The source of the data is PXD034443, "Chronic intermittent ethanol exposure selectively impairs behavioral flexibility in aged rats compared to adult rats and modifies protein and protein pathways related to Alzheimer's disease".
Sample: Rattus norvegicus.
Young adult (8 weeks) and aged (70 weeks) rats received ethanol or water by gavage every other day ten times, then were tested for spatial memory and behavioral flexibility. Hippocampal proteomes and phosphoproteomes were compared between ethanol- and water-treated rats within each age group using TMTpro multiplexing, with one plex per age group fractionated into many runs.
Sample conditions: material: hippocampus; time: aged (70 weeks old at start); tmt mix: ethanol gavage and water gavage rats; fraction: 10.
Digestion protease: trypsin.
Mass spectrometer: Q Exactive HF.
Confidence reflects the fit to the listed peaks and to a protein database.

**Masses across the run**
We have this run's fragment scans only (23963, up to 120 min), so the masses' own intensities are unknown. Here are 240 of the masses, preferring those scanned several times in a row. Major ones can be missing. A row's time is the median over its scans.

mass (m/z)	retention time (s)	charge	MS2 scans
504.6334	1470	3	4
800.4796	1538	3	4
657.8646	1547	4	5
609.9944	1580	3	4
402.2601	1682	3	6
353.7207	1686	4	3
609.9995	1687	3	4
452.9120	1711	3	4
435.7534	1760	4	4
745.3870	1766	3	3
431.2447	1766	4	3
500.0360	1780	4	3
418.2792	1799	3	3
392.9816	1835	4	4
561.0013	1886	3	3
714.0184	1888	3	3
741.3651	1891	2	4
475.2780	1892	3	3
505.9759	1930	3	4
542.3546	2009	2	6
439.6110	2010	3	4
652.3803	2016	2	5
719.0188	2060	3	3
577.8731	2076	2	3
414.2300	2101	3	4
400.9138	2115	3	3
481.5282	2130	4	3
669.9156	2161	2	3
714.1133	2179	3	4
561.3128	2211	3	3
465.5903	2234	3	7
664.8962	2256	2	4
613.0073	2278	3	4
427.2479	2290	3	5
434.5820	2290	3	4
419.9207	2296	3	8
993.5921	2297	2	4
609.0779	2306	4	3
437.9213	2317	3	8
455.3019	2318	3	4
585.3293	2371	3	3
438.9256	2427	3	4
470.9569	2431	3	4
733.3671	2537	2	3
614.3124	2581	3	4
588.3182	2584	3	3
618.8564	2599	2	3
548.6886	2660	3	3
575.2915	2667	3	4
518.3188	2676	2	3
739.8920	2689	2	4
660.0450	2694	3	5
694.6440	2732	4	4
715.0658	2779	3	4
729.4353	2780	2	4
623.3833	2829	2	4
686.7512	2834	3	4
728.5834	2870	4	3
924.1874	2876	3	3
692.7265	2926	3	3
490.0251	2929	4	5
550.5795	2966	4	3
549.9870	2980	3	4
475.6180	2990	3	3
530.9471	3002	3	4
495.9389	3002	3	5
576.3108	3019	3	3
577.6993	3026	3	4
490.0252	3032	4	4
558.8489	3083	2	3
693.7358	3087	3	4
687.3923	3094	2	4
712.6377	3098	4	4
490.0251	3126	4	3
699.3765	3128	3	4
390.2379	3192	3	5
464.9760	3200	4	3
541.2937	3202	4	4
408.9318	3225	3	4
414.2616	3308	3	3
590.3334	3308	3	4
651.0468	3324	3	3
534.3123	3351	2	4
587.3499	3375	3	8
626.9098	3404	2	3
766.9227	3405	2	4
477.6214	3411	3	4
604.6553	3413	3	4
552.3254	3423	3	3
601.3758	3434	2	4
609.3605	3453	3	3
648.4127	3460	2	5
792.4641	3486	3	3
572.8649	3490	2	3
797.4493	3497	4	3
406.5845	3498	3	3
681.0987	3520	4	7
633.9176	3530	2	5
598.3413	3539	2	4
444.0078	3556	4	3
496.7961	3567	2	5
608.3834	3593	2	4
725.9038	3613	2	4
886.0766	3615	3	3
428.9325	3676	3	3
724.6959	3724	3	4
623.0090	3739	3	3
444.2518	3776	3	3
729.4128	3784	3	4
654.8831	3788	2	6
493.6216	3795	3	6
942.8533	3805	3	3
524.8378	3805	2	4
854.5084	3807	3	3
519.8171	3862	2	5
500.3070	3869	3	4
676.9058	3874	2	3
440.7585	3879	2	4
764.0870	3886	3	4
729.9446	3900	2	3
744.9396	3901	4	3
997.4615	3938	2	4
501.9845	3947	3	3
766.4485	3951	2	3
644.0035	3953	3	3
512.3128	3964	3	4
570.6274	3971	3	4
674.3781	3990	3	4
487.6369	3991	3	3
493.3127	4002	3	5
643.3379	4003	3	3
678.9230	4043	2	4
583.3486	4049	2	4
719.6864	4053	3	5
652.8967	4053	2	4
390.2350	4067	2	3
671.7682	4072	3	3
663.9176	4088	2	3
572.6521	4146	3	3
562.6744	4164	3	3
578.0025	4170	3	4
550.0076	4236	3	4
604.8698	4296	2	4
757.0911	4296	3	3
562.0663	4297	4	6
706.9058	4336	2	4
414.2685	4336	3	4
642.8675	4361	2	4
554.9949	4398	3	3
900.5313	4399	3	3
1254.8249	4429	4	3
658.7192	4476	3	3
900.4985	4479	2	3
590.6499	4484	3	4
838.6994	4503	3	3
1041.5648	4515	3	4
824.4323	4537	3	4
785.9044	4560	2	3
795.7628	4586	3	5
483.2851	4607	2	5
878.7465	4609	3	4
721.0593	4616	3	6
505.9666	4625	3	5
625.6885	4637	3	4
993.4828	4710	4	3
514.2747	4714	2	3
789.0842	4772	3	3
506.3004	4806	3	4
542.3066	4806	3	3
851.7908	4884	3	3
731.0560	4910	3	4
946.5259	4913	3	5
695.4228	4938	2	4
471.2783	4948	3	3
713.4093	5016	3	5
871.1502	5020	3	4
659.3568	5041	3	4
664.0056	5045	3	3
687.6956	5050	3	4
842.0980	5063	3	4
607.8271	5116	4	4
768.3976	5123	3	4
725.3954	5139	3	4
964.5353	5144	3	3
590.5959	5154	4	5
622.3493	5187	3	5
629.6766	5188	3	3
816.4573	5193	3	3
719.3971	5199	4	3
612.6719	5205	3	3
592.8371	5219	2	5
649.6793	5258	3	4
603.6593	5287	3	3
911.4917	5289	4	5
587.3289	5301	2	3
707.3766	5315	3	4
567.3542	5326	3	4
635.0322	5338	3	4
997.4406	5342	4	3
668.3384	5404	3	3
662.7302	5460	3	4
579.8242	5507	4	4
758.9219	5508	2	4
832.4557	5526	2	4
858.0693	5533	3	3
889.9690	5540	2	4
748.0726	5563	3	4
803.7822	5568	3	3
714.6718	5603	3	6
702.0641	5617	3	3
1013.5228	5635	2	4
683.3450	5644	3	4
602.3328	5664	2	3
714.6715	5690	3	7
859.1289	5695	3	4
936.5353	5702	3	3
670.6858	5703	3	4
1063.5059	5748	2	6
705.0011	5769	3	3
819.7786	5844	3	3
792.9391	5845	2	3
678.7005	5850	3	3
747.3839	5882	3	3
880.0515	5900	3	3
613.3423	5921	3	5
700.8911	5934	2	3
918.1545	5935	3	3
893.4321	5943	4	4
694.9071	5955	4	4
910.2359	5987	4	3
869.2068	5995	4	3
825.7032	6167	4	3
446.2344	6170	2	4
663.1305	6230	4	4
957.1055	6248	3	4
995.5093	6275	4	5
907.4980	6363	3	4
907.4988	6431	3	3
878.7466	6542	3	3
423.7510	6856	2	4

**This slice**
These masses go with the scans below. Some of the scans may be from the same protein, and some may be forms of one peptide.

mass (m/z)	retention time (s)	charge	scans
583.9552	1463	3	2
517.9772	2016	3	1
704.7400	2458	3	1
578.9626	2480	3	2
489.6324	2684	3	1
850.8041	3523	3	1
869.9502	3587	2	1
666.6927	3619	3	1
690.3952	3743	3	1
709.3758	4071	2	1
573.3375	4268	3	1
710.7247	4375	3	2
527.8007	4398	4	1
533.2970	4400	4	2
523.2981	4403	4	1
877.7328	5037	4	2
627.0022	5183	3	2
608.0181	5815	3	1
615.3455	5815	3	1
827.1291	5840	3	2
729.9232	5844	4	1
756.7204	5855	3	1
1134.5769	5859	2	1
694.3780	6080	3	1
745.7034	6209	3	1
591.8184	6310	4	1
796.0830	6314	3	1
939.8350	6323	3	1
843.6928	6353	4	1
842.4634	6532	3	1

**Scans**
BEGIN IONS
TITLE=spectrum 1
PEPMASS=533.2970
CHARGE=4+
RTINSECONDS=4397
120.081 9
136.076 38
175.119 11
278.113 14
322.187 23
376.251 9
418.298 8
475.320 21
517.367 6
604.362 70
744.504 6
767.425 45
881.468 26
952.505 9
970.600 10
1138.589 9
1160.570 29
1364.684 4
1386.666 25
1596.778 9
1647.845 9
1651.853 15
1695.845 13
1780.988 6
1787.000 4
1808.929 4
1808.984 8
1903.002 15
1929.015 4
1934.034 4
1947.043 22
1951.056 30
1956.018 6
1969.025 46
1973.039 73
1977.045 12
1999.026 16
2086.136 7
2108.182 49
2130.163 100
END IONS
Labelled peaks:
* 175.119 = y1
* 322.187 = y2
* 1138.589 = y10
* 1386.666 = y12
* 418.298 = b1
* 517.367 = b2
* 744.504 = b4
* 1808.984 = b14
* 1596.778 = y14-NH3
* 1695.845 = y15-NH3
* 1780.988 = a14
* 2130.163 = precursor
* 120.081 = immonium F
Top candidate: (+304.21)-LVARPEPATGFTLEFR + a sodium ion in place of a proton (+21.982 Da) (site open)
Probability correct: 0.40

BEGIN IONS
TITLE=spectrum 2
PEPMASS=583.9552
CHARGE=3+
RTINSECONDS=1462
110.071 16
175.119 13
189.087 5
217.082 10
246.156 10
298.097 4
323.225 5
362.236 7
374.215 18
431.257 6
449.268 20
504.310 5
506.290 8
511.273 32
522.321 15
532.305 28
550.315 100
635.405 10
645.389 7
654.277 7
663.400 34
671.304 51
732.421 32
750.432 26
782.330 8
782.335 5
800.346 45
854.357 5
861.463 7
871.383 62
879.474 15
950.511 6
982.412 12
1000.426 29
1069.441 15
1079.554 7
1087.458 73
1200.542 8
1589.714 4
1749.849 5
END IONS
Labelled peaks:
* 175.119 = y1
* 246.156 = y2
* 374.215 = y3
* 511.273 = y4
* 671.304 = y5
* 800.346 = y6
* 871.383 = y7
* 1000.426 = y8
* 1087.458 = y9
* 1200.542 = y10
* 362.236 = b1
* 449.268 = b2
* 550.315 = b3
* 663.400 = b4
* 750.432 = b5
* 879.474 = b6
* 950.511 = b7
* 1079.554 = b8
* 654.277 = y5-NH3
* 782.335 = y6-H2O
* 854.357 = y7-NH3
* 982.412 = y8-H2O
* 1069.441 = y9-H2O
* 431.257 = b2-H2O
* 532.305 = b3-H2O
* 645.389 = b4-H2O
* 732.421 = b5-H2O
* 861.463 = b6-H2O
* 522.321 = a3
* 635.405 = a4
* 1749.849 = precursor
* 189.087 = int. ST
* 217.082 = int. SE
* 298.097 = int. C(+57.02)H
* 110.071 = immonium H
Top candidate: (+304.21)-GSTISEAEC(+57.02)HQAR
Probability correct: 0.99

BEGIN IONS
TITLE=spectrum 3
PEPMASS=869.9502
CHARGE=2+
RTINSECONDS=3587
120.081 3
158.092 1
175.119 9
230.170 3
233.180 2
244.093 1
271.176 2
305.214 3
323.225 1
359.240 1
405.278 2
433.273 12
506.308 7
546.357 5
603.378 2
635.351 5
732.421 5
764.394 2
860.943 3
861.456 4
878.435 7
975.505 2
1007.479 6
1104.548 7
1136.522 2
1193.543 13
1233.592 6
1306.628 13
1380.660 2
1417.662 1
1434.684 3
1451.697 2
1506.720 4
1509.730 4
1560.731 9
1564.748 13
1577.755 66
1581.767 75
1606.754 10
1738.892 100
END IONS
Labelled peaks:
* 175.119 = y1
* 359.240 = y3
* 506.308 = y4
* 635.351 = y5
* 764.394 = y6
* 878.435 = y7
* 1007.479 = y8
* 1136.522 = y9
* 1193.543 = y10
* 1306.628 = y11
* 433.273 = b1
* 546.357 = b2
* 603.378 = b3
* 732.421 = b4
* 861.456 = b5
* 975.505 = b6
* 1104.548 = b7
* 1233.592 = b8
* 1380.660 = b9
* 1451.697 = b10
* 158.092 = y1-NH3
* 271.176 = y2-NH3
* 405.278 = a1
* 860.943 = precursor-H2O++
* 1738.892 = precursor
* 120.081 = immonium F
* 305.214 = intact tag
Top candidate: (+304.21)-QLGEENEEFALR
Probability correct: 0.99

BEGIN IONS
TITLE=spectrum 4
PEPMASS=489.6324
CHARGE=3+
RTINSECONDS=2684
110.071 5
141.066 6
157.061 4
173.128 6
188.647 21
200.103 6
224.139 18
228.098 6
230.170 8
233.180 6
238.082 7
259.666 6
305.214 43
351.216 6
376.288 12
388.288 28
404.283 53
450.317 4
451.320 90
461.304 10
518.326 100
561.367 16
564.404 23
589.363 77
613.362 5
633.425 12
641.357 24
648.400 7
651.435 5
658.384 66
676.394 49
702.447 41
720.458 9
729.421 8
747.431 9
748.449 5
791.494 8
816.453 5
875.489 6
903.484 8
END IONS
Labelled peaks:
* 451.320 = y1
* 564.404 = y2
* 651.435 = y3
* 720.458 = y4
* 791.494 = y5
* 404.283 = b1
* 518.326 = b2
* 589.363 = b3
* 676.394 = b4
* 747.431 = b5
* 816.453 = b6
* 903.484 = b7
* 633.425 = y3-H2O
* 702.447 = y4-H2O
* 658.384 = b4-H2O
* 729.421 = b5-H2O
* 376.288 = a1
* 561.367 = a3
* 648.400 = a4
* 875.489 = a7
* 141.066 = int. AS(-18.01)
* 157.061 = int. S(-18.01)S
* 228.098 = int. SAS(-18.01)
* 305.214 = intact tag
Top candidate: (+304.21)-VNASAS(-18.01)SLK(+304.21)
Probability correct: 0.55
Runners-up: (+304.21)-VNASASS(-18.01)LK(+304.21) (confidence 0.35)
The site of the modification is ambiguous.

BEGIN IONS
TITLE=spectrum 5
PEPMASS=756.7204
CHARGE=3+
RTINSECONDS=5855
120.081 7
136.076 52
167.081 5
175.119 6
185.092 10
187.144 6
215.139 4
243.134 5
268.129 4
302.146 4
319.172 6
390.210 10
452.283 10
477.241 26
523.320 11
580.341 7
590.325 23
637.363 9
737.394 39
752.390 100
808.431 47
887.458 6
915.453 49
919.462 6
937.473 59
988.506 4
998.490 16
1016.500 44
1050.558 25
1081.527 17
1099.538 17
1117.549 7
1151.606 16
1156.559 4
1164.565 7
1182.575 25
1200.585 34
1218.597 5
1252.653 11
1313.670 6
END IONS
Labelled peaks:
* 175.119 = y1
* 319.172 = y3
* 390.210 = y4
* 477.241 = y5
* 590.325 = y6
* 737.394 = y7
* 808.431 = y8
* 937.473 = y9
* 1050.558 = y10
* 1151.606 = y11
* 1252.653 = y12
* 452.283 = b1
* 523.320 = b2
* 580.341 = b3
* 637.363 = b4
* 752.390 = b5
* 915.453 = b6
* 1016.500 = b7
* 1117.549 = b8
* 1218.597 = b9
* 302.146 = y3-NH3
* 919.462 = y9-H2O
* 998.490 = b7-H2O
* 1099.538 = b8-H2O
* 1200.585 = b9-H2O
* 1313.670 = b10-H2O
* 887.458 = a6
* 988.506 = a7
* 187.144 = int. TL-CO
* 215.139 = int. TL
* 243.134 = int. LE
* 120.081 = immonium F
* 136.076 = immonium Y
Top candidate: (+304.21)-FAGGDYTTTLEAFISASGR
Probability correct: 0.99

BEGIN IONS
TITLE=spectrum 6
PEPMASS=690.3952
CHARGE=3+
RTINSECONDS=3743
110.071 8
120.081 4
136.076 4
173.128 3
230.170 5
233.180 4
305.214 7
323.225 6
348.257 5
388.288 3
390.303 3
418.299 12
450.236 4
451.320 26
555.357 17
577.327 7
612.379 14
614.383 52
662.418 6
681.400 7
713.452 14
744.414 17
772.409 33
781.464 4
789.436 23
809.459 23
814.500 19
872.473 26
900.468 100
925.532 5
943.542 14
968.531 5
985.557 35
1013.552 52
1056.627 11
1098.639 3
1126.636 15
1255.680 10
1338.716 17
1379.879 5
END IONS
Labelled peaks:
* 451.320 = y1
* 614.383 = y2
* 713.452 = y3
* 814.500 = y4
* 943.542 = y5
* 1056.627 = y6
* 418.299 = b1
* 555.357 = b2
* 612.379 = b3
* 772.409 = b4
* 900.468 = b5
* 1013.552 = b6
* 1126.636 = b7
* 1255.680 = b8
* 925.532 = y5-H2O
* 1338.716 = b9-H2O
* 390.303 = a1
* 744.414 = a4
* 872.473 = a5
* 985.557 = a6
* 1098.639 = a7
* 110.071 = immonium H
* 136.076 = immonium Y
* 305.214 = intact tag
Top candidate: (+304.21)-IHGC(+57.02)QILETVYK(+304.21)
Probability correct: 0.99

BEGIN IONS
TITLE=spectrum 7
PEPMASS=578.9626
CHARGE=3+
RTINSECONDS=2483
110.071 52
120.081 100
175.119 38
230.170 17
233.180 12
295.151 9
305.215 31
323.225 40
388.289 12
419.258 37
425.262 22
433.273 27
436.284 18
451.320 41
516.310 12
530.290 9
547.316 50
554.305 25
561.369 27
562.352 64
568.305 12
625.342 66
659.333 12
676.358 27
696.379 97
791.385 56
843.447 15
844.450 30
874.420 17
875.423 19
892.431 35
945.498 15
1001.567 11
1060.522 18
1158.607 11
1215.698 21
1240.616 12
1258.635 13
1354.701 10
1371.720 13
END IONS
Labelled peaks:
* 175.119 = y1
* 425.262 = y3
* 554.305 = y4
* 625.342 = y5
* 696.379 = y6
* 843.447 = y7
* 419.258 = b1
* 547.316 = b2
* 676.358 = b3
* 791.385 = b4
* 892.431 = b5
* 295.151 = y2-NH3
* 530.290 = b2-NH3
* 659.333 = b3-NH3
* 874.420 = b5-H2O
* 110.071 = immonium H
* 120.081 = immonium F
* 305.215 = intact tag
* 875.423 = b5-H2O isotope
Top candidate: (+304.21)-NQEDTFAAELHR
Probability correct: 0.99

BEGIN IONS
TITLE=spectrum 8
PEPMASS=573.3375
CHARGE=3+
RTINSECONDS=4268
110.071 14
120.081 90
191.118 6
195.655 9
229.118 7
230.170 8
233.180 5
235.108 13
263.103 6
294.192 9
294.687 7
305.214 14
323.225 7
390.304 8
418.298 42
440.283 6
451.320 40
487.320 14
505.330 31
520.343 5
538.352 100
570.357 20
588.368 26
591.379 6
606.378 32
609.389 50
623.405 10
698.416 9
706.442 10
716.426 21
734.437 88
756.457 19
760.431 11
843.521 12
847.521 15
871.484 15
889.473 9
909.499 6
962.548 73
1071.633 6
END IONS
Labelled peaks:
* 451.320 = y1
* 538.352 = y2
* 609.389 = y3
* 756.457 = y4
* 871.484 = y5
* 418.298 = b1
* 505.330 = b2
* 606.378 = b3
* 734.437 = b4
* 847.521 = b5
* 962.548 = b6
* 520.343 = y2-H2O
* 591.379 = y3-H2O
* 487.320 = b2-H2O
* 588.368 = b3-H2O
* 716.426 = b4-H2O
* 390.304 = a1
* 706.442 = a4
* 229.118 = int. LD
* 235.108 = int. DF-CO
* 263.103 = int. DF
* 120.081 = immonium F
* 305.214 = intact tag
Top candidate: (+304.21)-ISTQLDFASK(+304.21)
Probability correct: 0.99

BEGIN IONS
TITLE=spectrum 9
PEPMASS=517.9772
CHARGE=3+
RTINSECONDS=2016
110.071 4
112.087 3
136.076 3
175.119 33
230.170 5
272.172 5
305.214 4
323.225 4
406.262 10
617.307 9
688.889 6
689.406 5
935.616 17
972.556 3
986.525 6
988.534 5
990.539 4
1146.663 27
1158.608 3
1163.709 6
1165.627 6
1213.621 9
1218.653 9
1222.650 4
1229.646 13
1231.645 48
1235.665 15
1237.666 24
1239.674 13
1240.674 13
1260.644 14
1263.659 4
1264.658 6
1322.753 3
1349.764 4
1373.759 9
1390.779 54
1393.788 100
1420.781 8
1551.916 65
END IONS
Labelled peaks:
* 175.119 = y1
* 617.307 = y5
* 1146.663 = y7
* 406.262 = b1
* 935.616 = b3
* 1163.709 = b5
* 689.406 = b7++
* 1551.916 = precursor
* 112.087 = immonium R-NH3
* 305.214 = intact tag
Top candidate: (+304.21)-TPK(+304.21)PMVDR
Probability correct: 0.98

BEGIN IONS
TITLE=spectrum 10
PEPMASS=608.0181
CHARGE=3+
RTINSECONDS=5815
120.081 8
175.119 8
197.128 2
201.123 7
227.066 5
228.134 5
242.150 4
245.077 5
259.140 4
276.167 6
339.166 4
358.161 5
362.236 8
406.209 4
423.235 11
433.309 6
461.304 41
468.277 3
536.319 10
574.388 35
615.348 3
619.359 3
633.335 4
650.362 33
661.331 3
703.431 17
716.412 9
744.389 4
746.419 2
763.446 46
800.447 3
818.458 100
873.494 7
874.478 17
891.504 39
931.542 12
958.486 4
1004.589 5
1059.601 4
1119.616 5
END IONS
Labelled peaks:
* 175.119 = y1
* 276.167 = y2
* 423.235 = y3
* 536.319 = y4
* 650.362 = y5
* 763.446 = y6
* 891.504 = y7
* 1004.589 = y8
* 1119.616 = y9
* 362.236 = b1
* 461.304 = b2
* 574.388 = b3
* 703.431 = b4
* 818.458 = b5
* 931.542 = b6
* 1059.601 = b7
* 259.140 = y2-NH3
* 406.209 = y3-NH3
* 633.335 = y5-NH3
* 746.419 = y6-NH3
* 873.494 = y7-H2O
* 874.478 = y7-NH3
* 800.447 = b5-H2O
* 433.309 = a2
* 227.066 = int. ED-H2O
* 228.134 = int. LN
* 242.150 = int. IQ
* 245.077 = int. ED
* 358.161 = int. LED
* 120.081 = immonium F
Top candidate: (+304.21)-GVLEDIQLNLFTR
Probability correct: 0.99

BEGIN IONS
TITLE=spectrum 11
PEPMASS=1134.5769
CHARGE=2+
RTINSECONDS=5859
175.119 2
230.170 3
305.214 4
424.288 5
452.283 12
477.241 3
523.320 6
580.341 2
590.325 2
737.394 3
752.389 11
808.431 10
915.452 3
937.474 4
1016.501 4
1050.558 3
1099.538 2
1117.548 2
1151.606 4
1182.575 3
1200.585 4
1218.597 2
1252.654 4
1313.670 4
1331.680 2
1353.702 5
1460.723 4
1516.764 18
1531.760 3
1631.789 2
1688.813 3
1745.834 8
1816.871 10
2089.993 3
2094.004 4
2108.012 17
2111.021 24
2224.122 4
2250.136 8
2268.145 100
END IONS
The same neutral mass as scan 5, at another charge and at about the same time. The peaks in common include scan 5's y5, y6, y7, y8, y9, y10, y11 and y12.
Labelled peaks:
* 175.119 = y1
* 477.241 = y5
* 590.325 = y6
* 737.394 = y7
* 808.431 = y8
* 937.474 = y9
* 1050.558 = y10
* 1151.606 = y11
* 1252.654 = y12
* 1353.702 = y13
* 1516.764 = y14
* 1631.789 = y15
* 1688.813 = y16
* 1745.834 = y17
* 1816.871 = y18
* 452.283 = b1
* 523.320 = b2
* 580.341 = b3
* 752.389 = b5
* 915.452 = b6
* 1016.501 = b7
* 1117.548 = b8
* 1218.597 = b9
* 1331.680 = b10
* 1460.723 = b11
* 1531.760 = b12
* 1099.538 = b8-H2O
* 1200.585 = b9-H2O
* 1313.670 = b10-H2O
* 424.288 = a1
* 2268.145 = precursor
* 305.214 = intact tag
Top candidate: (+304.21)-FAGGDYTTTLEAFISASGR
Probability correct: 0.99

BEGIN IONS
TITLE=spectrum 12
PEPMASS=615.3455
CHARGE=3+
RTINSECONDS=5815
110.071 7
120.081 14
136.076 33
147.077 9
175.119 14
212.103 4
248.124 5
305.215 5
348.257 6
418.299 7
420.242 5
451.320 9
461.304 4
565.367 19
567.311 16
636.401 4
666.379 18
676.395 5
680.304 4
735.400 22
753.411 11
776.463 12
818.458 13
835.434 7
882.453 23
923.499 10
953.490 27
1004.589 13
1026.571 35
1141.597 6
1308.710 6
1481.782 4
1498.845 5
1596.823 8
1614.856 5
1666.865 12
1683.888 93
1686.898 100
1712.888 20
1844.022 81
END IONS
Labelled peaks:
* 175.119 = y1
* 1004.589 = y8
* 1141.597 = y9
* 461.304 = b2
* 1308.710 = b9
* 1844.022 = precursor
* 120.081 = immonium F
* 305.215 = intact tag
Top candidate: (+304.21)-GVLEDIQLNLFTR with a sodium ion in place of a proton (+21.982 Da) (unlocalised)
Probability correct: 0.40

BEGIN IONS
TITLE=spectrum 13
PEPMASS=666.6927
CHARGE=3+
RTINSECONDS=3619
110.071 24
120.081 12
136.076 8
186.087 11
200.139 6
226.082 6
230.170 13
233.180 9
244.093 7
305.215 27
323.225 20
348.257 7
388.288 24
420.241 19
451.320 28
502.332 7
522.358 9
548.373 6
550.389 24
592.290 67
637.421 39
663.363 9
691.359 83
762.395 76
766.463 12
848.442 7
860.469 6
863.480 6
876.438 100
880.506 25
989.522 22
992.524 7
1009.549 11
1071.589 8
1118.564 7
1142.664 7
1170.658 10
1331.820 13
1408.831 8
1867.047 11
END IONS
Labelled peaks:
* 550.389 = y2
* 637.421 = y3
* 766.463 = y4
* 880.506 = y5
* 1009.549 = y6
* 420.241 = b1
* 592.290 = b3
* 691.359 = b4
* 762.395 = b5
* 876.438 = b6
* 989.522 = b7
* 1118.564 = b8
* 863.480 = y5-NH3
* 992.524 = y6-NH3
* 663.363 = a4
* 848.442 = a6
* 186.087 = int. AN
* 226.082 = int. EN-H2O
* 244.093 = int. EN
* 305.215 = intact tag
Top candidate: (+304.21)-N(+0.98)GDVANLENESK(+304.21)V
Probability correct: 0.99

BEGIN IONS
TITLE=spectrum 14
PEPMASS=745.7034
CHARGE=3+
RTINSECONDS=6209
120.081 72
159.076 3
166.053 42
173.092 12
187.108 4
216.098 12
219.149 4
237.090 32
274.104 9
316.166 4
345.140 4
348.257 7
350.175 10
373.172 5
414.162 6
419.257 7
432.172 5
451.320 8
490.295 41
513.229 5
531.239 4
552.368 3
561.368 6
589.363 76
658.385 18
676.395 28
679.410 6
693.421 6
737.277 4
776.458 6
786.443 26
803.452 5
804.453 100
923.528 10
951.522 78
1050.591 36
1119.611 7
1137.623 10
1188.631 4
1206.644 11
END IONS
Labelled peaks:
* 166.053 = y1
* 237.090 = y2
* 350.175 = y3
* 419.257 = b1
* 490.295 = b2
* 589.363 = b3
* 676.395 = b4
* 804.453 = b5
* 951.522 = b6
* 1050.591 = b7
* 1137.623 = b8
* 173.092 = y2-CH4SO
* 658.385 = b4-H2O
* 786.443 = b5-H2O
* 1119.611 = b8-H2O
* 1206.644 = b9-H2O
* 561.368 = a3
* 776.458 = a5
* 923.528 = a6
* 159.076 = int. SA
* 187.108 = int. VS
* 216.098 = int. SQ
* 274.104 = int. SAD
* 345.140 = int. ASAD
* 373.172 = int. SADV
* 120.081 = immonium F
Top candidate: (+304.21)-NAVSQFVSSMSASADVLAM(+15.99)
Probability correct: 0.99

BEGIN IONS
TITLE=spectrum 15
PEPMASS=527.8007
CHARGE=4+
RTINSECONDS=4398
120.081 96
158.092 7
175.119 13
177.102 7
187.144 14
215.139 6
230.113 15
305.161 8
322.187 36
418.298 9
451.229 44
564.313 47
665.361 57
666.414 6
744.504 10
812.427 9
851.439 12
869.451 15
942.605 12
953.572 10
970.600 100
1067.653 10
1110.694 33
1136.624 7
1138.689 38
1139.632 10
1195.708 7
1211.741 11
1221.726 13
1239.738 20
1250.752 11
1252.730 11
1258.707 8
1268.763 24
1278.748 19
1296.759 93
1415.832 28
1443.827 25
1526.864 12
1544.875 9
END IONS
Labelled peaks:
* 175.119 = y1
* 322.187 = y2
* 451.229 = y3
* 564.313 = y4
* 665.361 = y5
* 812.427 = y6
* 869.451 = y7
* 418.298 = b1
* 744.504 = b4
* 970.600 = b6
* 1067.653 = b7
* 1138.689 = b8
* 1239.738 = b9
* 1296.759 = b10
* 1443.827 = b11
* 1544.875 = b12
* 158.092 = y1-NH3
* 305.161 = y2-NH3
* 851.439 = y7-H2O
* 953.572 = b6-NH3
* 1221.726 = b9-H2O
* 1278.748 = b10-H2O
* 1526.864 = b12-H2O
* 942.605 = a6
* 1110.694 = a8
* 1211.741 = a9
* 1268.763 = a10
* 1415.832 = a11
* 187.144 = int. TL-CO
* 215.139 = int. TL
* 230.113 = int. ATG
* 120.081 = immonium F
Top candidate: (+304.21)-LVARPEPATGFTLEFR
Probability correct: 0.99

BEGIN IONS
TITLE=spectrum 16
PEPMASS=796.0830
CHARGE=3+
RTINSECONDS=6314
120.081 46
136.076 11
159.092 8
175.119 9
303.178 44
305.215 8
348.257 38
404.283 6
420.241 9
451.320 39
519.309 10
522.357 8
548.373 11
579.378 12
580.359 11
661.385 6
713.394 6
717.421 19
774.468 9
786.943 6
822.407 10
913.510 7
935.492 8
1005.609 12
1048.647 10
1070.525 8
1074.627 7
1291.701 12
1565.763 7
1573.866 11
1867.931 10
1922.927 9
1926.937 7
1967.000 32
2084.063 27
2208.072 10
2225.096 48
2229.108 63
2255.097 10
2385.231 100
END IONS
Labelled peaks: nothing assigned
Top candidate: none found

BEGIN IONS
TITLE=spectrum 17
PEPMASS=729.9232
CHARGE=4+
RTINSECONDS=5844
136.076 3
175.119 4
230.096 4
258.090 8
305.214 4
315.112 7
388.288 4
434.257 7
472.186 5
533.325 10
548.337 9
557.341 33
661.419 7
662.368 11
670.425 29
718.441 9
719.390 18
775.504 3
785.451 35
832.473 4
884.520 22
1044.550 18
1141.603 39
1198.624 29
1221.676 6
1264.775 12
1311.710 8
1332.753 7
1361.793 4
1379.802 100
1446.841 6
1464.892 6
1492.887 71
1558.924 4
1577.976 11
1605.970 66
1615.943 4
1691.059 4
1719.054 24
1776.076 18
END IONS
Labelled peaks:
* 175.119 = y1
* 557.341 = y5
* 670.425 = y6
* 785.451 = y7
* 884.520 = y8
* 1044.550 = y9
* 1141.603 = y10
* 1198.624 = y11
* 1311.710 = y12
* 434.257 = b1
* 533.325 = b2
* 662.368 = b3
* 719.390 = b4
* 832.473 = b5
* 1264.775 = b6
* 1379.802 = b7
* 1492.887 = b8
* 1605.970 = b9
* 1719.054 = b10
* 1776.076 = b11
* 1361.793 = b7-H2O
* 1464.892 = a8
* 1577.976 = a9
* 1691.059 = a10
* 230.096 = int. PC(+57.02)-CO
* 258.090 = int. PC(+57.02)
* 315.112 = int. GPC(+57.02)
* 472.186 = int. PC(+57.02)VD
* 548.337 = int. K(+304.21)D
* 661.419 = int. LK(+304.21)D
* 718.441 = int. GLK(+304.21)D
* 305.214 = intact tag
Top candidate: (+304.21)-EVEGLK(+304.21)DLLLGPC(+57.02)VDLPLTAR
Probability correct: 0.99

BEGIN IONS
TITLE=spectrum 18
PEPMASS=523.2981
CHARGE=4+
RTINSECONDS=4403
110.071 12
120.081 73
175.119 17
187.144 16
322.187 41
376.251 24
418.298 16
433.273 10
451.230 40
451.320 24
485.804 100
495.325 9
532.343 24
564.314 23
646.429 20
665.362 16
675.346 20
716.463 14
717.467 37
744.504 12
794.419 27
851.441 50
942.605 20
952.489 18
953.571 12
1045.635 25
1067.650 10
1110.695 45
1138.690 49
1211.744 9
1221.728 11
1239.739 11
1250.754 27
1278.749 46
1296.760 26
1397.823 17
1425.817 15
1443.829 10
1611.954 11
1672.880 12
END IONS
Compared with scan 15, the neutral mass is about 18.01 Da lighter. The peaks in common include that scan's b8, b9, b10, b11, y1, y2, y3 and y4. Moved by the same mass: that scan's y6 to 794.419, y7 to 851.441.
Labelled peaks:
* 175.119 = y1
* 322.187 = y2
* 451.230 = y3
* 564.314 = y4
* 794.419 = y6
* 851.441 = y7
* 952.489 = y8
* 1672.880 = y15
* 418.298 = b1
* 744.504 = b4
* 485.804 = b6++
* 1067.650 = b7
* 1138.690 = b8
* 1239.739 = b9
* 1296.760 = b10
* 1443.829 = b11
* 953.571 = b6-NH3
* 1221.728 = b9-H2O
* 1278.749 = b10-H2O
* 1425.817 = b11-H2O
* 1110.695 = a8
* 1211.744 = a9
* 120.081 = immonium F
Top candidate: (+304.21)-LVARPEPATGFT(-18.01)LEFR
Probability correct: 0.60

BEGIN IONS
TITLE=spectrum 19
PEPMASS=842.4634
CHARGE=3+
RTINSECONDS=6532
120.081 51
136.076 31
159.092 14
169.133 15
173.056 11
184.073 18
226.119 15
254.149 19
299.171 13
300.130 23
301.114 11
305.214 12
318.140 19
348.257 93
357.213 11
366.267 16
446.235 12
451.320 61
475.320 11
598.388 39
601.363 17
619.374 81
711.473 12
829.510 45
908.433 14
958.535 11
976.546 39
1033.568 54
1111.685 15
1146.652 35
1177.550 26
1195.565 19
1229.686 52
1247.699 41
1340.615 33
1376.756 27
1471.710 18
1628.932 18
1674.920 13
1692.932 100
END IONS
Labelled peaks:
* 318.140 = y3
* 475.320 = b2
* 619.374 = b4
* 829.510 = b6
* 976.546 = b7
* 1033.568 = b8
* 1146.652 = b9
* 1247.699 = b10
* 1692.932 = b14
* 173.056 = y2-NH3
* 300.130 = y3-H2O
* 301.114 = y3-NH3
* 601.363 = b4-H2O
* 958.535 = b7-H2O
* 1229.686 = b10-H2O
* 1376.756 = b11-H2O
* 1628.932 = b14-CH4SO
* 1674.920 = b14-H2O
* 299.171 = int. INA
* 120.081 = immonium F
* 305.214 = intact tag
Top candidate: (+304.21)-GLGSPLM(+15.99)GLTFINALVFGVQGN
Probability correct: 0.90

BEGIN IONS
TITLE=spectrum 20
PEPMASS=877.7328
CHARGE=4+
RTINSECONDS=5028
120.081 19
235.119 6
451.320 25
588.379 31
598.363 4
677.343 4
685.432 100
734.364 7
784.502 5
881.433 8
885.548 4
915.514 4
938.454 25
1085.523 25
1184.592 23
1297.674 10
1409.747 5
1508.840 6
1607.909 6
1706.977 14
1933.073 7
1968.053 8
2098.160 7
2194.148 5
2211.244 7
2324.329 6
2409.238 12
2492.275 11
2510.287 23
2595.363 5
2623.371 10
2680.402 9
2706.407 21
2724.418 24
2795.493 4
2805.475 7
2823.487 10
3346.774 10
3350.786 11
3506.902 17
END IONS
Labelled peaks:
* 451.320 = y1
* 588.379 = y2
* 685.432 = y3
* 784.502 = y4
* 885.548 = y5
* 2098.160 = y17
* 2211.244 = y18
* 2324.329 = y19
* 677.343 = b3
* 734.364 = b4
* 881.433 = b5
* 938.454 = b6
* 1085.523 = b7
* 1184.592 = b8
* 1297.674 = b9
* 1968.053 = b15
* 2194.148 = b17
* 2409.238 = b20
* 2510.287 = b21
* 2623.371 = b22
* 2724.418 = b23
* 2823.487 = b24
* 2492.275 = b21-H2O
* 2706.407 = b23-H2O
* 2805.475 = b24-H2O
* 2595.363 = a22
* 2795.493 = a24
* 235.119 = int. PH
* 120.081 = immonium F
Top candidate: (+304.21)-ENEGFGFVIISSLNRPESGATITVPHK(+304.21)
Probability correct: 0.99

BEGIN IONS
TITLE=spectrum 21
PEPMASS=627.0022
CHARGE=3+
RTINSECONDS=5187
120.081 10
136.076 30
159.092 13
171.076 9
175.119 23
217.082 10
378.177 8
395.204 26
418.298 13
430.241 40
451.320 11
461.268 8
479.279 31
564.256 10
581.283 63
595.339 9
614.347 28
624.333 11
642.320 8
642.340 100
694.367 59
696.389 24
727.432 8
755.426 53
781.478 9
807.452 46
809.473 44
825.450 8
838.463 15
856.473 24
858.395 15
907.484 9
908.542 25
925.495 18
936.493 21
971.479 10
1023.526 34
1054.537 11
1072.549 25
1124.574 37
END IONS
Labelled peaks:
* 175.119 = y1
* 395.204 = y3
* 581.283 = y4
* 694.367 = y5
* 807.452 = y6
* 936.493 = y7
* 1023.526 = y8
* 1124.574 = y9
* 479.279 = b2
* 642.340 = b3
* 755.426 = b4
* 856.473 = b5
* 1072.549 = b7
* 378.177 = y3-NH3
* 564.256 = y4-NH3
* 461.268 = b2-H2O
* 624.333 = b3-H2O
* 838.463 = b5-H2O
* 925.495 = b6-H2O
* 1054.537 = b7-H2O
* 614.347 = a3
* 727.432 = a4
* 217.082 = int. SE
* 136.076 = immonium Y
* 159.092 = immonium W
Top candidate: (+304.21)-SSYITSEILWGYR
Probability correct: 0.99

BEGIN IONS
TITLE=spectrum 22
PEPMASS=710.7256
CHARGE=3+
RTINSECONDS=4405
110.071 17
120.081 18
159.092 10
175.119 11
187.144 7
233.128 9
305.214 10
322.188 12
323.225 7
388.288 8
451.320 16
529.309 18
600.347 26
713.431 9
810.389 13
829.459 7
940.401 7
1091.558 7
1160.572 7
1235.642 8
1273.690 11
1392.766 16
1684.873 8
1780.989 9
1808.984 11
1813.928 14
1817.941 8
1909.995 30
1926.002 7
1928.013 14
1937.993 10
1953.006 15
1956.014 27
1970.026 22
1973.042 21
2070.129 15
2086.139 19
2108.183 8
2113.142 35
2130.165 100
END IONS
Labelled peaks:
* 175.119 = y1
* 322.188 = y2
* 1160.572 = y10
* 1808.984 = b14
* 1780.989 = a14
* 2130.165 = precursor
* 120.081 = immonium F
* 305.214 = intact tag
Top candidate: (+304.21)-LVARPEPATGFTLEFR, carrying a sodium ion in place of a proton (+21.982 Da) at an undetermined site
Probability correct: 0.40

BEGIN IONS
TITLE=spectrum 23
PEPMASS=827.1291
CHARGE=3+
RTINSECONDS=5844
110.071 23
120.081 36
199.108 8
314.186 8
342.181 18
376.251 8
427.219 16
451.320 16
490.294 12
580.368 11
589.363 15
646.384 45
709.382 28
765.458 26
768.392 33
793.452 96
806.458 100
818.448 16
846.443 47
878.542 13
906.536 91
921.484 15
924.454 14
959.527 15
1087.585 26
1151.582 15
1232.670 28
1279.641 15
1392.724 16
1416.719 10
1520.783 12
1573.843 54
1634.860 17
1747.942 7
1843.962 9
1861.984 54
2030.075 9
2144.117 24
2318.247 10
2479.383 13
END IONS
Labelled peaks:
* 451.320 = y1
* 580.368 = y2
* 806.458 = y4
* 921.484 = y5
* 1232.670 = y8
* 1573.843 = y11
* 376.251 = b1
* 490.294 = b2
* 589.363 = b3
* 646.384 = b4
* 793.452 = b5
* 906.536 = b6
* 765.458 = a5
* 878.542 = a6
* 2479.383 = precursor
* 199.108 = int. PT
* 342.181 = int. PPF
* 427.219 = int. PTLD
* 120.081 = immonium F
Top candidate: (+304.21)-ANVGFLPPFPTLDPEEK(+304.21)
Probability correct: 0.99

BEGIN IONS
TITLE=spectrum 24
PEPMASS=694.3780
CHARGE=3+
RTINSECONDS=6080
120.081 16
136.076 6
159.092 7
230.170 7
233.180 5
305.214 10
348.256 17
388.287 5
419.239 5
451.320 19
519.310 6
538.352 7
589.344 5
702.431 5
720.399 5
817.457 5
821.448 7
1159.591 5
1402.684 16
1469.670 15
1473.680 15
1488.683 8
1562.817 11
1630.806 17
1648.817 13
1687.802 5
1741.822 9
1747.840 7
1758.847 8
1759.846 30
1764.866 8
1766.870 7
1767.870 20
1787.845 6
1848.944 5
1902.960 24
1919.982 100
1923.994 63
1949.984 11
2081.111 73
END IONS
Labelled peaks: nothing assigned
Top candidate: no confident match

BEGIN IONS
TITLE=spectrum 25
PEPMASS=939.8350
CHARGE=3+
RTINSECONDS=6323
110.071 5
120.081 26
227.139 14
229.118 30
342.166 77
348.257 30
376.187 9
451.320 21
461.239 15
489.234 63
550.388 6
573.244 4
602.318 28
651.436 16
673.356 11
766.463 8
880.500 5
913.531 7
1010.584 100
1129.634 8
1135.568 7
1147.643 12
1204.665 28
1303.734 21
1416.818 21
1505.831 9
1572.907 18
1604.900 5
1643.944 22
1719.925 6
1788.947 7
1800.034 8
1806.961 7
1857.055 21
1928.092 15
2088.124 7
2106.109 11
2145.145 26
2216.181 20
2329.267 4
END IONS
Labelled peaks:
* 451.320 = y1
* 550.388 = y2
* 651.436 = y3
* 766.463 = y4
* 913.531 = y5
* 1010.584 = y6
* 1147.643 = y7
* 1204.665 = y8
* 1303.734 = y9
* 1416.818 = y10
* 1572.907 = y12
* 1643.944 = y13
* 1800.034 = y15
* 1857.055 = y16
* 1928.092 = y17
* 2088.124 = y18
* 2145.145 = y19
* 2216.181 = y20
* 2329.267 = y21
* 227.139 = b2
* 342.166 = b3
* 489.234 = b4
* 602.318 = b5
* 673.356 = b6
* 1129.634 = y7-H2O
* 461.239 = a4
* 229.118 = int. LD
* 376.187 = int. LDF
* 110.071 = immonium H
* 120.081 = immonium F
Top candidate: (+42.01)-ALDFLAGC(+57.02)AGGVAGVIVGHPFDTVK(+304.21)
Probability correct: 0.99

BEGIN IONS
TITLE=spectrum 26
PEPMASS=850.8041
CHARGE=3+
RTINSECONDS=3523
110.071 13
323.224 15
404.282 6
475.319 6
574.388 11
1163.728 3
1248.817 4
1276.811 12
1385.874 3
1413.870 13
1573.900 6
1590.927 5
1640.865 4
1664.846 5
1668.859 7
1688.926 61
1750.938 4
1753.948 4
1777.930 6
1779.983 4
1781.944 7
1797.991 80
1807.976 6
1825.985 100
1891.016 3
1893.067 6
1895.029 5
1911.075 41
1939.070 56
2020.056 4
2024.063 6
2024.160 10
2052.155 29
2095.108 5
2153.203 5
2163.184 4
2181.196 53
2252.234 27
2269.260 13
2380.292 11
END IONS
Labelled peaks: nothing assigned
Top candidate: no peptide assigned

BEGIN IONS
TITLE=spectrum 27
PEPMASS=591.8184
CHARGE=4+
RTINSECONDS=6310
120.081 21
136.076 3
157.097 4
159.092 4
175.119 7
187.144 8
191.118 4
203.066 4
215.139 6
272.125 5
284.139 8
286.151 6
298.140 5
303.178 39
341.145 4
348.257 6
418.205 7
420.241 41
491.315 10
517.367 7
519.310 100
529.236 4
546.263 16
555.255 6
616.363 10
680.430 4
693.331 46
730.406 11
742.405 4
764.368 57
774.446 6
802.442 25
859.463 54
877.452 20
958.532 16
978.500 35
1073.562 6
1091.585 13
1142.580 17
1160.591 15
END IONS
Labelled peaks:
* 175.119 = y1
* 303.178 = y2
* 418.205 = y3
* 546.263 = y4
* 693.331 = y5
* 764.368 = y6
* 877.452 = y7
* 978.500 = y8
* 1091.585 = y9
* 420.241 = b1
* 519.310 = b2
* 616.363 = b3
* 802.442 = b4
* 859.463 = b5
* 958.532 = b6
* 1073.562 = b7
* 1160.591 = b8
* 286.151 = y2-NH3
* 529.236 = y4-NH3
* 1142.580 = b8-H2O
* 491.315 = a2
* 774.446 = a4
* 157.097 = int. GV
* 187.144 = int. IT-CO
* 203.066 = int. DS
* 215.139 = int. IT
* 272.125 = int. GVD
* 284.139 = int. PW
* 555.255 = int. PWGVD
* 120.081 = immonium F
* 159.092 = immonium W
Top candidate: (+304.21)-DVPWGVDSLITLAFQDQR
Probability correct: 0.99

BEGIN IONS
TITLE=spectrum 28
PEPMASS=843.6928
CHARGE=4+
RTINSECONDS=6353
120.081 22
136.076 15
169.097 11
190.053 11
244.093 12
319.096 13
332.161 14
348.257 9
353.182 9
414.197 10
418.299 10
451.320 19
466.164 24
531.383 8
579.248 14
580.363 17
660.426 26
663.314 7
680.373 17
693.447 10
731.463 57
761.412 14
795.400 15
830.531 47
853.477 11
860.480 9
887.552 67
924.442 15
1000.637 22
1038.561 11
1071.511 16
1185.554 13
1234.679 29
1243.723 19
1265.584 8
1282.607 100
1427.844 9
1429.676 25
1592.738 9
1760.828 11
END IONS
Labelled peaks:
* 680.373 = y6
* 795.400 = y7
* 924.442 = y8
* 1071.511 = y9
* 1185.554 = y10
* 1282.607 = y11
* 1429.676 = y12
* 1592.738 = y13
* 1760.828 = y15
* 418.299 = b1
* 531.383 = b2
* 660.426 = b3
* 731.463 = b4
* 830.531 = b5
* 887.552 = b6
* 1000.637 = b7
* 1243.723 = b9
* 1427.844 = b11
* 1265.584 = y11-NH3
* 169.097 = int. AP
* 244.093 = int. QD
* 332.161 = int. PAY
* 353.182 = int. APSP
* 414.197 = int. GLQD
* 663.314 = int. PSPAYF
* 120.081 = immonium F
* 136.076 = immonium Y
Top candidate: (+304.21)-ILEAVGLQDIAPSPAYFPNFEDSTLFGR
Probability correct: 0.99

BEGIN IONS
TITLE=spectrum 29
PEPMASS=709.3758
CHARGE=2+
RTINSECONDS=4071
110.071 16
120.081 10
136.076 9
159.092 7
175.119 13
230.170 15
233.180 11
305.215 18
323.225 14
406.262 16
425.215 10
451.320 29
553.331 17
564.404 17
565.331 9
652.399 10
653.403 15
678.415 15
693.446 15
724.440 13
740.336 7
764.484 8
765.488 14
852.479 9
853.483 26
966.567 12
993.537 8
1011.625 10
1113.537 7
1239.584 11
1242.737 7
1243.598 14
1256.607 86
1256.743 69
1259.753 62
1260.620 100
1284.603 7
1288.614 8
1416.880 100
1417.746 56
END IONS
Labelled peaks:
* 175.119 = y1
* 425.215 = y3
* 740.336 = y5
* 565.331 = b2
* 678.415 = b3
* 993.537 = b5
* 1417.746 = precursor
* 136.076 = immonium Y
* 159.092 = immonium W
* 305.215 = intact tag
Top candidate: (+304.21)-PYIWEYSR
Probability correct: 0.45

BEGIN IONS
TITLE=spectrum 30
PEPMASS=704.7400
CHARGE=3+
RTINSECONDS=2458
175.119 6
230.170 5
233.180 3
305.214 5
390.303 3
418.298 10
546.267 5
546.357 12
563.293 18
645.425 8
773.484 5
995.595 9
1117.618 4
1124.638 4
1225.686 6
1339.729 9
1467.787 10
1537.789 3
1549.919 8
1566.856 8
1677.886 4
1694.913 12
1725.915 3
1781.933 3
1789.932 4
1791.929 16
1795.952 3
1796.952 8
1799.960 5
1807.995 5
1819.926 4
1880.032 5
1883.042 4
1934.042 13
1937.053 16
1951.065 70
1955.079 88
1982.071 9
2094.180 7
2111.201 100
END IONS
Labelled peaks:
* 175.119 = y1
* 563.293 = y4
* 995.595 = y5
* 1124.638 = y6
* 1225.686 = y7
* 1339.729 = y8
* 1467.787 = y9
* 1566.856 = y10
* 1694.913 = y11
* 418.298 = b1
* 546.357 = b2
* 645.425 = b3
* 773.484 = b4
* 1117.618 = b7
* 1549.919 = b8
* 546.267 = y4-NH3
* 1677.886 = y11-NH3
* 390.303 = a1
* 305.214 = intact tag
Top candidate: (+304.21)-LQVQNTEK(+304.21)PQYR
Probability correct: 0.99

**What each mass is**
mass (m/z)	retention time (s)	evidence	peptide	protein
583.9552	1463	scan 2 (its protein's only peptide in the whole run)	(+304.21)-GSTISEAEC(+57.02)HQAR	Phf24 (rests on one peptide)
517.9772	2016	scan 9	(+304.21)-TPK(+304.21)PMVDR	Magi2
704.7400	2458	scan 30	(+304.21)-LQVQNTEK(+304.21)PQYR	Slc25a29
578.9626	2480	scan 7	(+304.21)-NQEDTFAAELHR	Tubgcp4
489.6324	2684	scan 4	(+304.21)-VNASAS(-18.01)SLK(+304.21) (site uncertain)	Fscn1
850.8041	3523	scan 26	no label	-
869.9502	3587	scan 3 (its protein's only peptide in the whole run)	(+304.21)-QLGEENEEFALR	Aup1 (rests on one peptide)
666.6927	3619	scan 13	(+304.21)-N(+0.98)GDVANLENESK(+304.21)V	Kcnj6
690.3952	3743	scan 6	(+304.21)-IHGC(+57.02)QILETVYK(+304.21)	Tubgcp4
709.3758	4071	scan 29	(+304.21)-PYIWEYSR (only a guess)	Eprs1, if the peptide is right
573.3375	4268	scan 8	(+304.21)-ISTQLDFASK(+304.21)	Tpr
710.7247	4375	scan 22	(+304.21)-LVARPEPATGFTLEFR + a sodium ion in place of a proton (+21.982 Da) (site open) (only a guess)	Fscn1, if the peptide is right
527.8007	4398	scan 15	(+304.21)-LVARPEPATGFTLEFR	Fscn1
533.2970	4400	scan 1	(+304.21)-LVARPEPATGFTLEFR and a sodium ion in place of a proton (+21.982 Da), position not fixed by the fragments (only a guess)	Fscn1, if the peptide is right
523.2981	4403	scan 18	(+304.21)-LVARPEPATGFT(-18.01)LEFR (uncertain)	Fscn1, if the peptide is right
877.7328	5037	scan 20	(+304.21)-ENEGFGFVIISSLNRPESGATITVPHK(+304.21)	Magi2
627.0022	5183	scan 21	(+304.21)-SSYITSEILWGYR	Kcnj6
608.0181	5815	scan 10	(+304.21)-GVLEDIQLNLFTR	Eprs1
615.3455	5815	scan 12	(+304.21)-GVLEDIQLNLFTR and a sodium ion in place of a proton (+21.982 Da), position not fixed by the fragments (only a guess)	Eprs1, if the peptide is right
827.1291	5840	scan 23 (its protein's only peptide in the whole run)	(+304.21)-ANVGFLPPFPTLDPEEK(+304.21)	Afm (rests on one peptide)
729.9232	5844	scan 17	(+304.21)-EVEGLK(+304.21)DLLLGPC(+57.02)VDLPLTAR	Arhgef2
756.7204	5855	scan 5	(+304.21)-FAGGDYTTTLEAFISASGR	Eprs1
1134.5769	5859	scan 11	(+304.21)-FAGGDYTTTLEAFISASGR	Eprs1
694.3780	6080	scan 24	no label	-
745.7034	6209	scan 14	(+304.21)-NAVSQFVSSMSASADVLAM(+15.99)	Uqcrfs1
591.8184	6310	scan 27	(+304.21)-DVPWGVDSLITLAFQDQR	Fscn1
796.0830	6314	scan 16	no label	-
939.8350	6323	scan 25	(+42.01)-ALDFLAGC(+57.02)AGGVAGVIVGHPFDTVK(+304.21)	Slc25a29
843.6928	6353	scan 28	(+304.21)-ILEAVGLQDIAPSPAYFPNFEDSTLFGR	Sugp2
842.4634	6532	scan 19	(+304.21)-GLGSPLM(+15.99)GLTFINALVFGVQGN	Slc25a29

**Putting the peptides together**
- Scans 4, 15 and 27: 3 peptides of Fascin (Fscn1, P85845). These scans cover residues 33-41, 168-185 and 202-217 of its 493 residues. Scans 1, 18 and 22 may belong here too.
- Scans 5, 10 and 11: 2 peptides of Bifunctional glutamate/proline--tRNA ligase (Eprs1, A0A8I6GJ92). These scans cover residues 1223-1241 and 1410-1422 of its 1519 residues. Scans 12 and 29 may belong here too.
- Scans 6 and 7: 2 peptides of Gamma-tubulin complex component (Tubgcp4, A6HPM6). These scans cover residues 148-159 and 302-313 of its 667 residues.
- Scans 9 and 20: 2 peptides of Membrane-associated guanylate kinase, WW and PDZ domain-containing protein 2 (Magi2, O88382). These scans cover residues 690-697 and 927-953 of its 1277 residues.
- Scans 13 and 21: 2 peptides of G protein-activated inward rectifier potassium channel 2 (Kcnj6, A0A0G2JWH0). These scans cover residues 318-330 and 406-418 of its 418 residues.
- Scans 19, 25 and 30: 3 peptides of Mitochondrial basic amino acids transporter (Slc25a29, Q5HZE0). These scans cover residues 2-26, 29-40 and 61-82 of its 306 residues.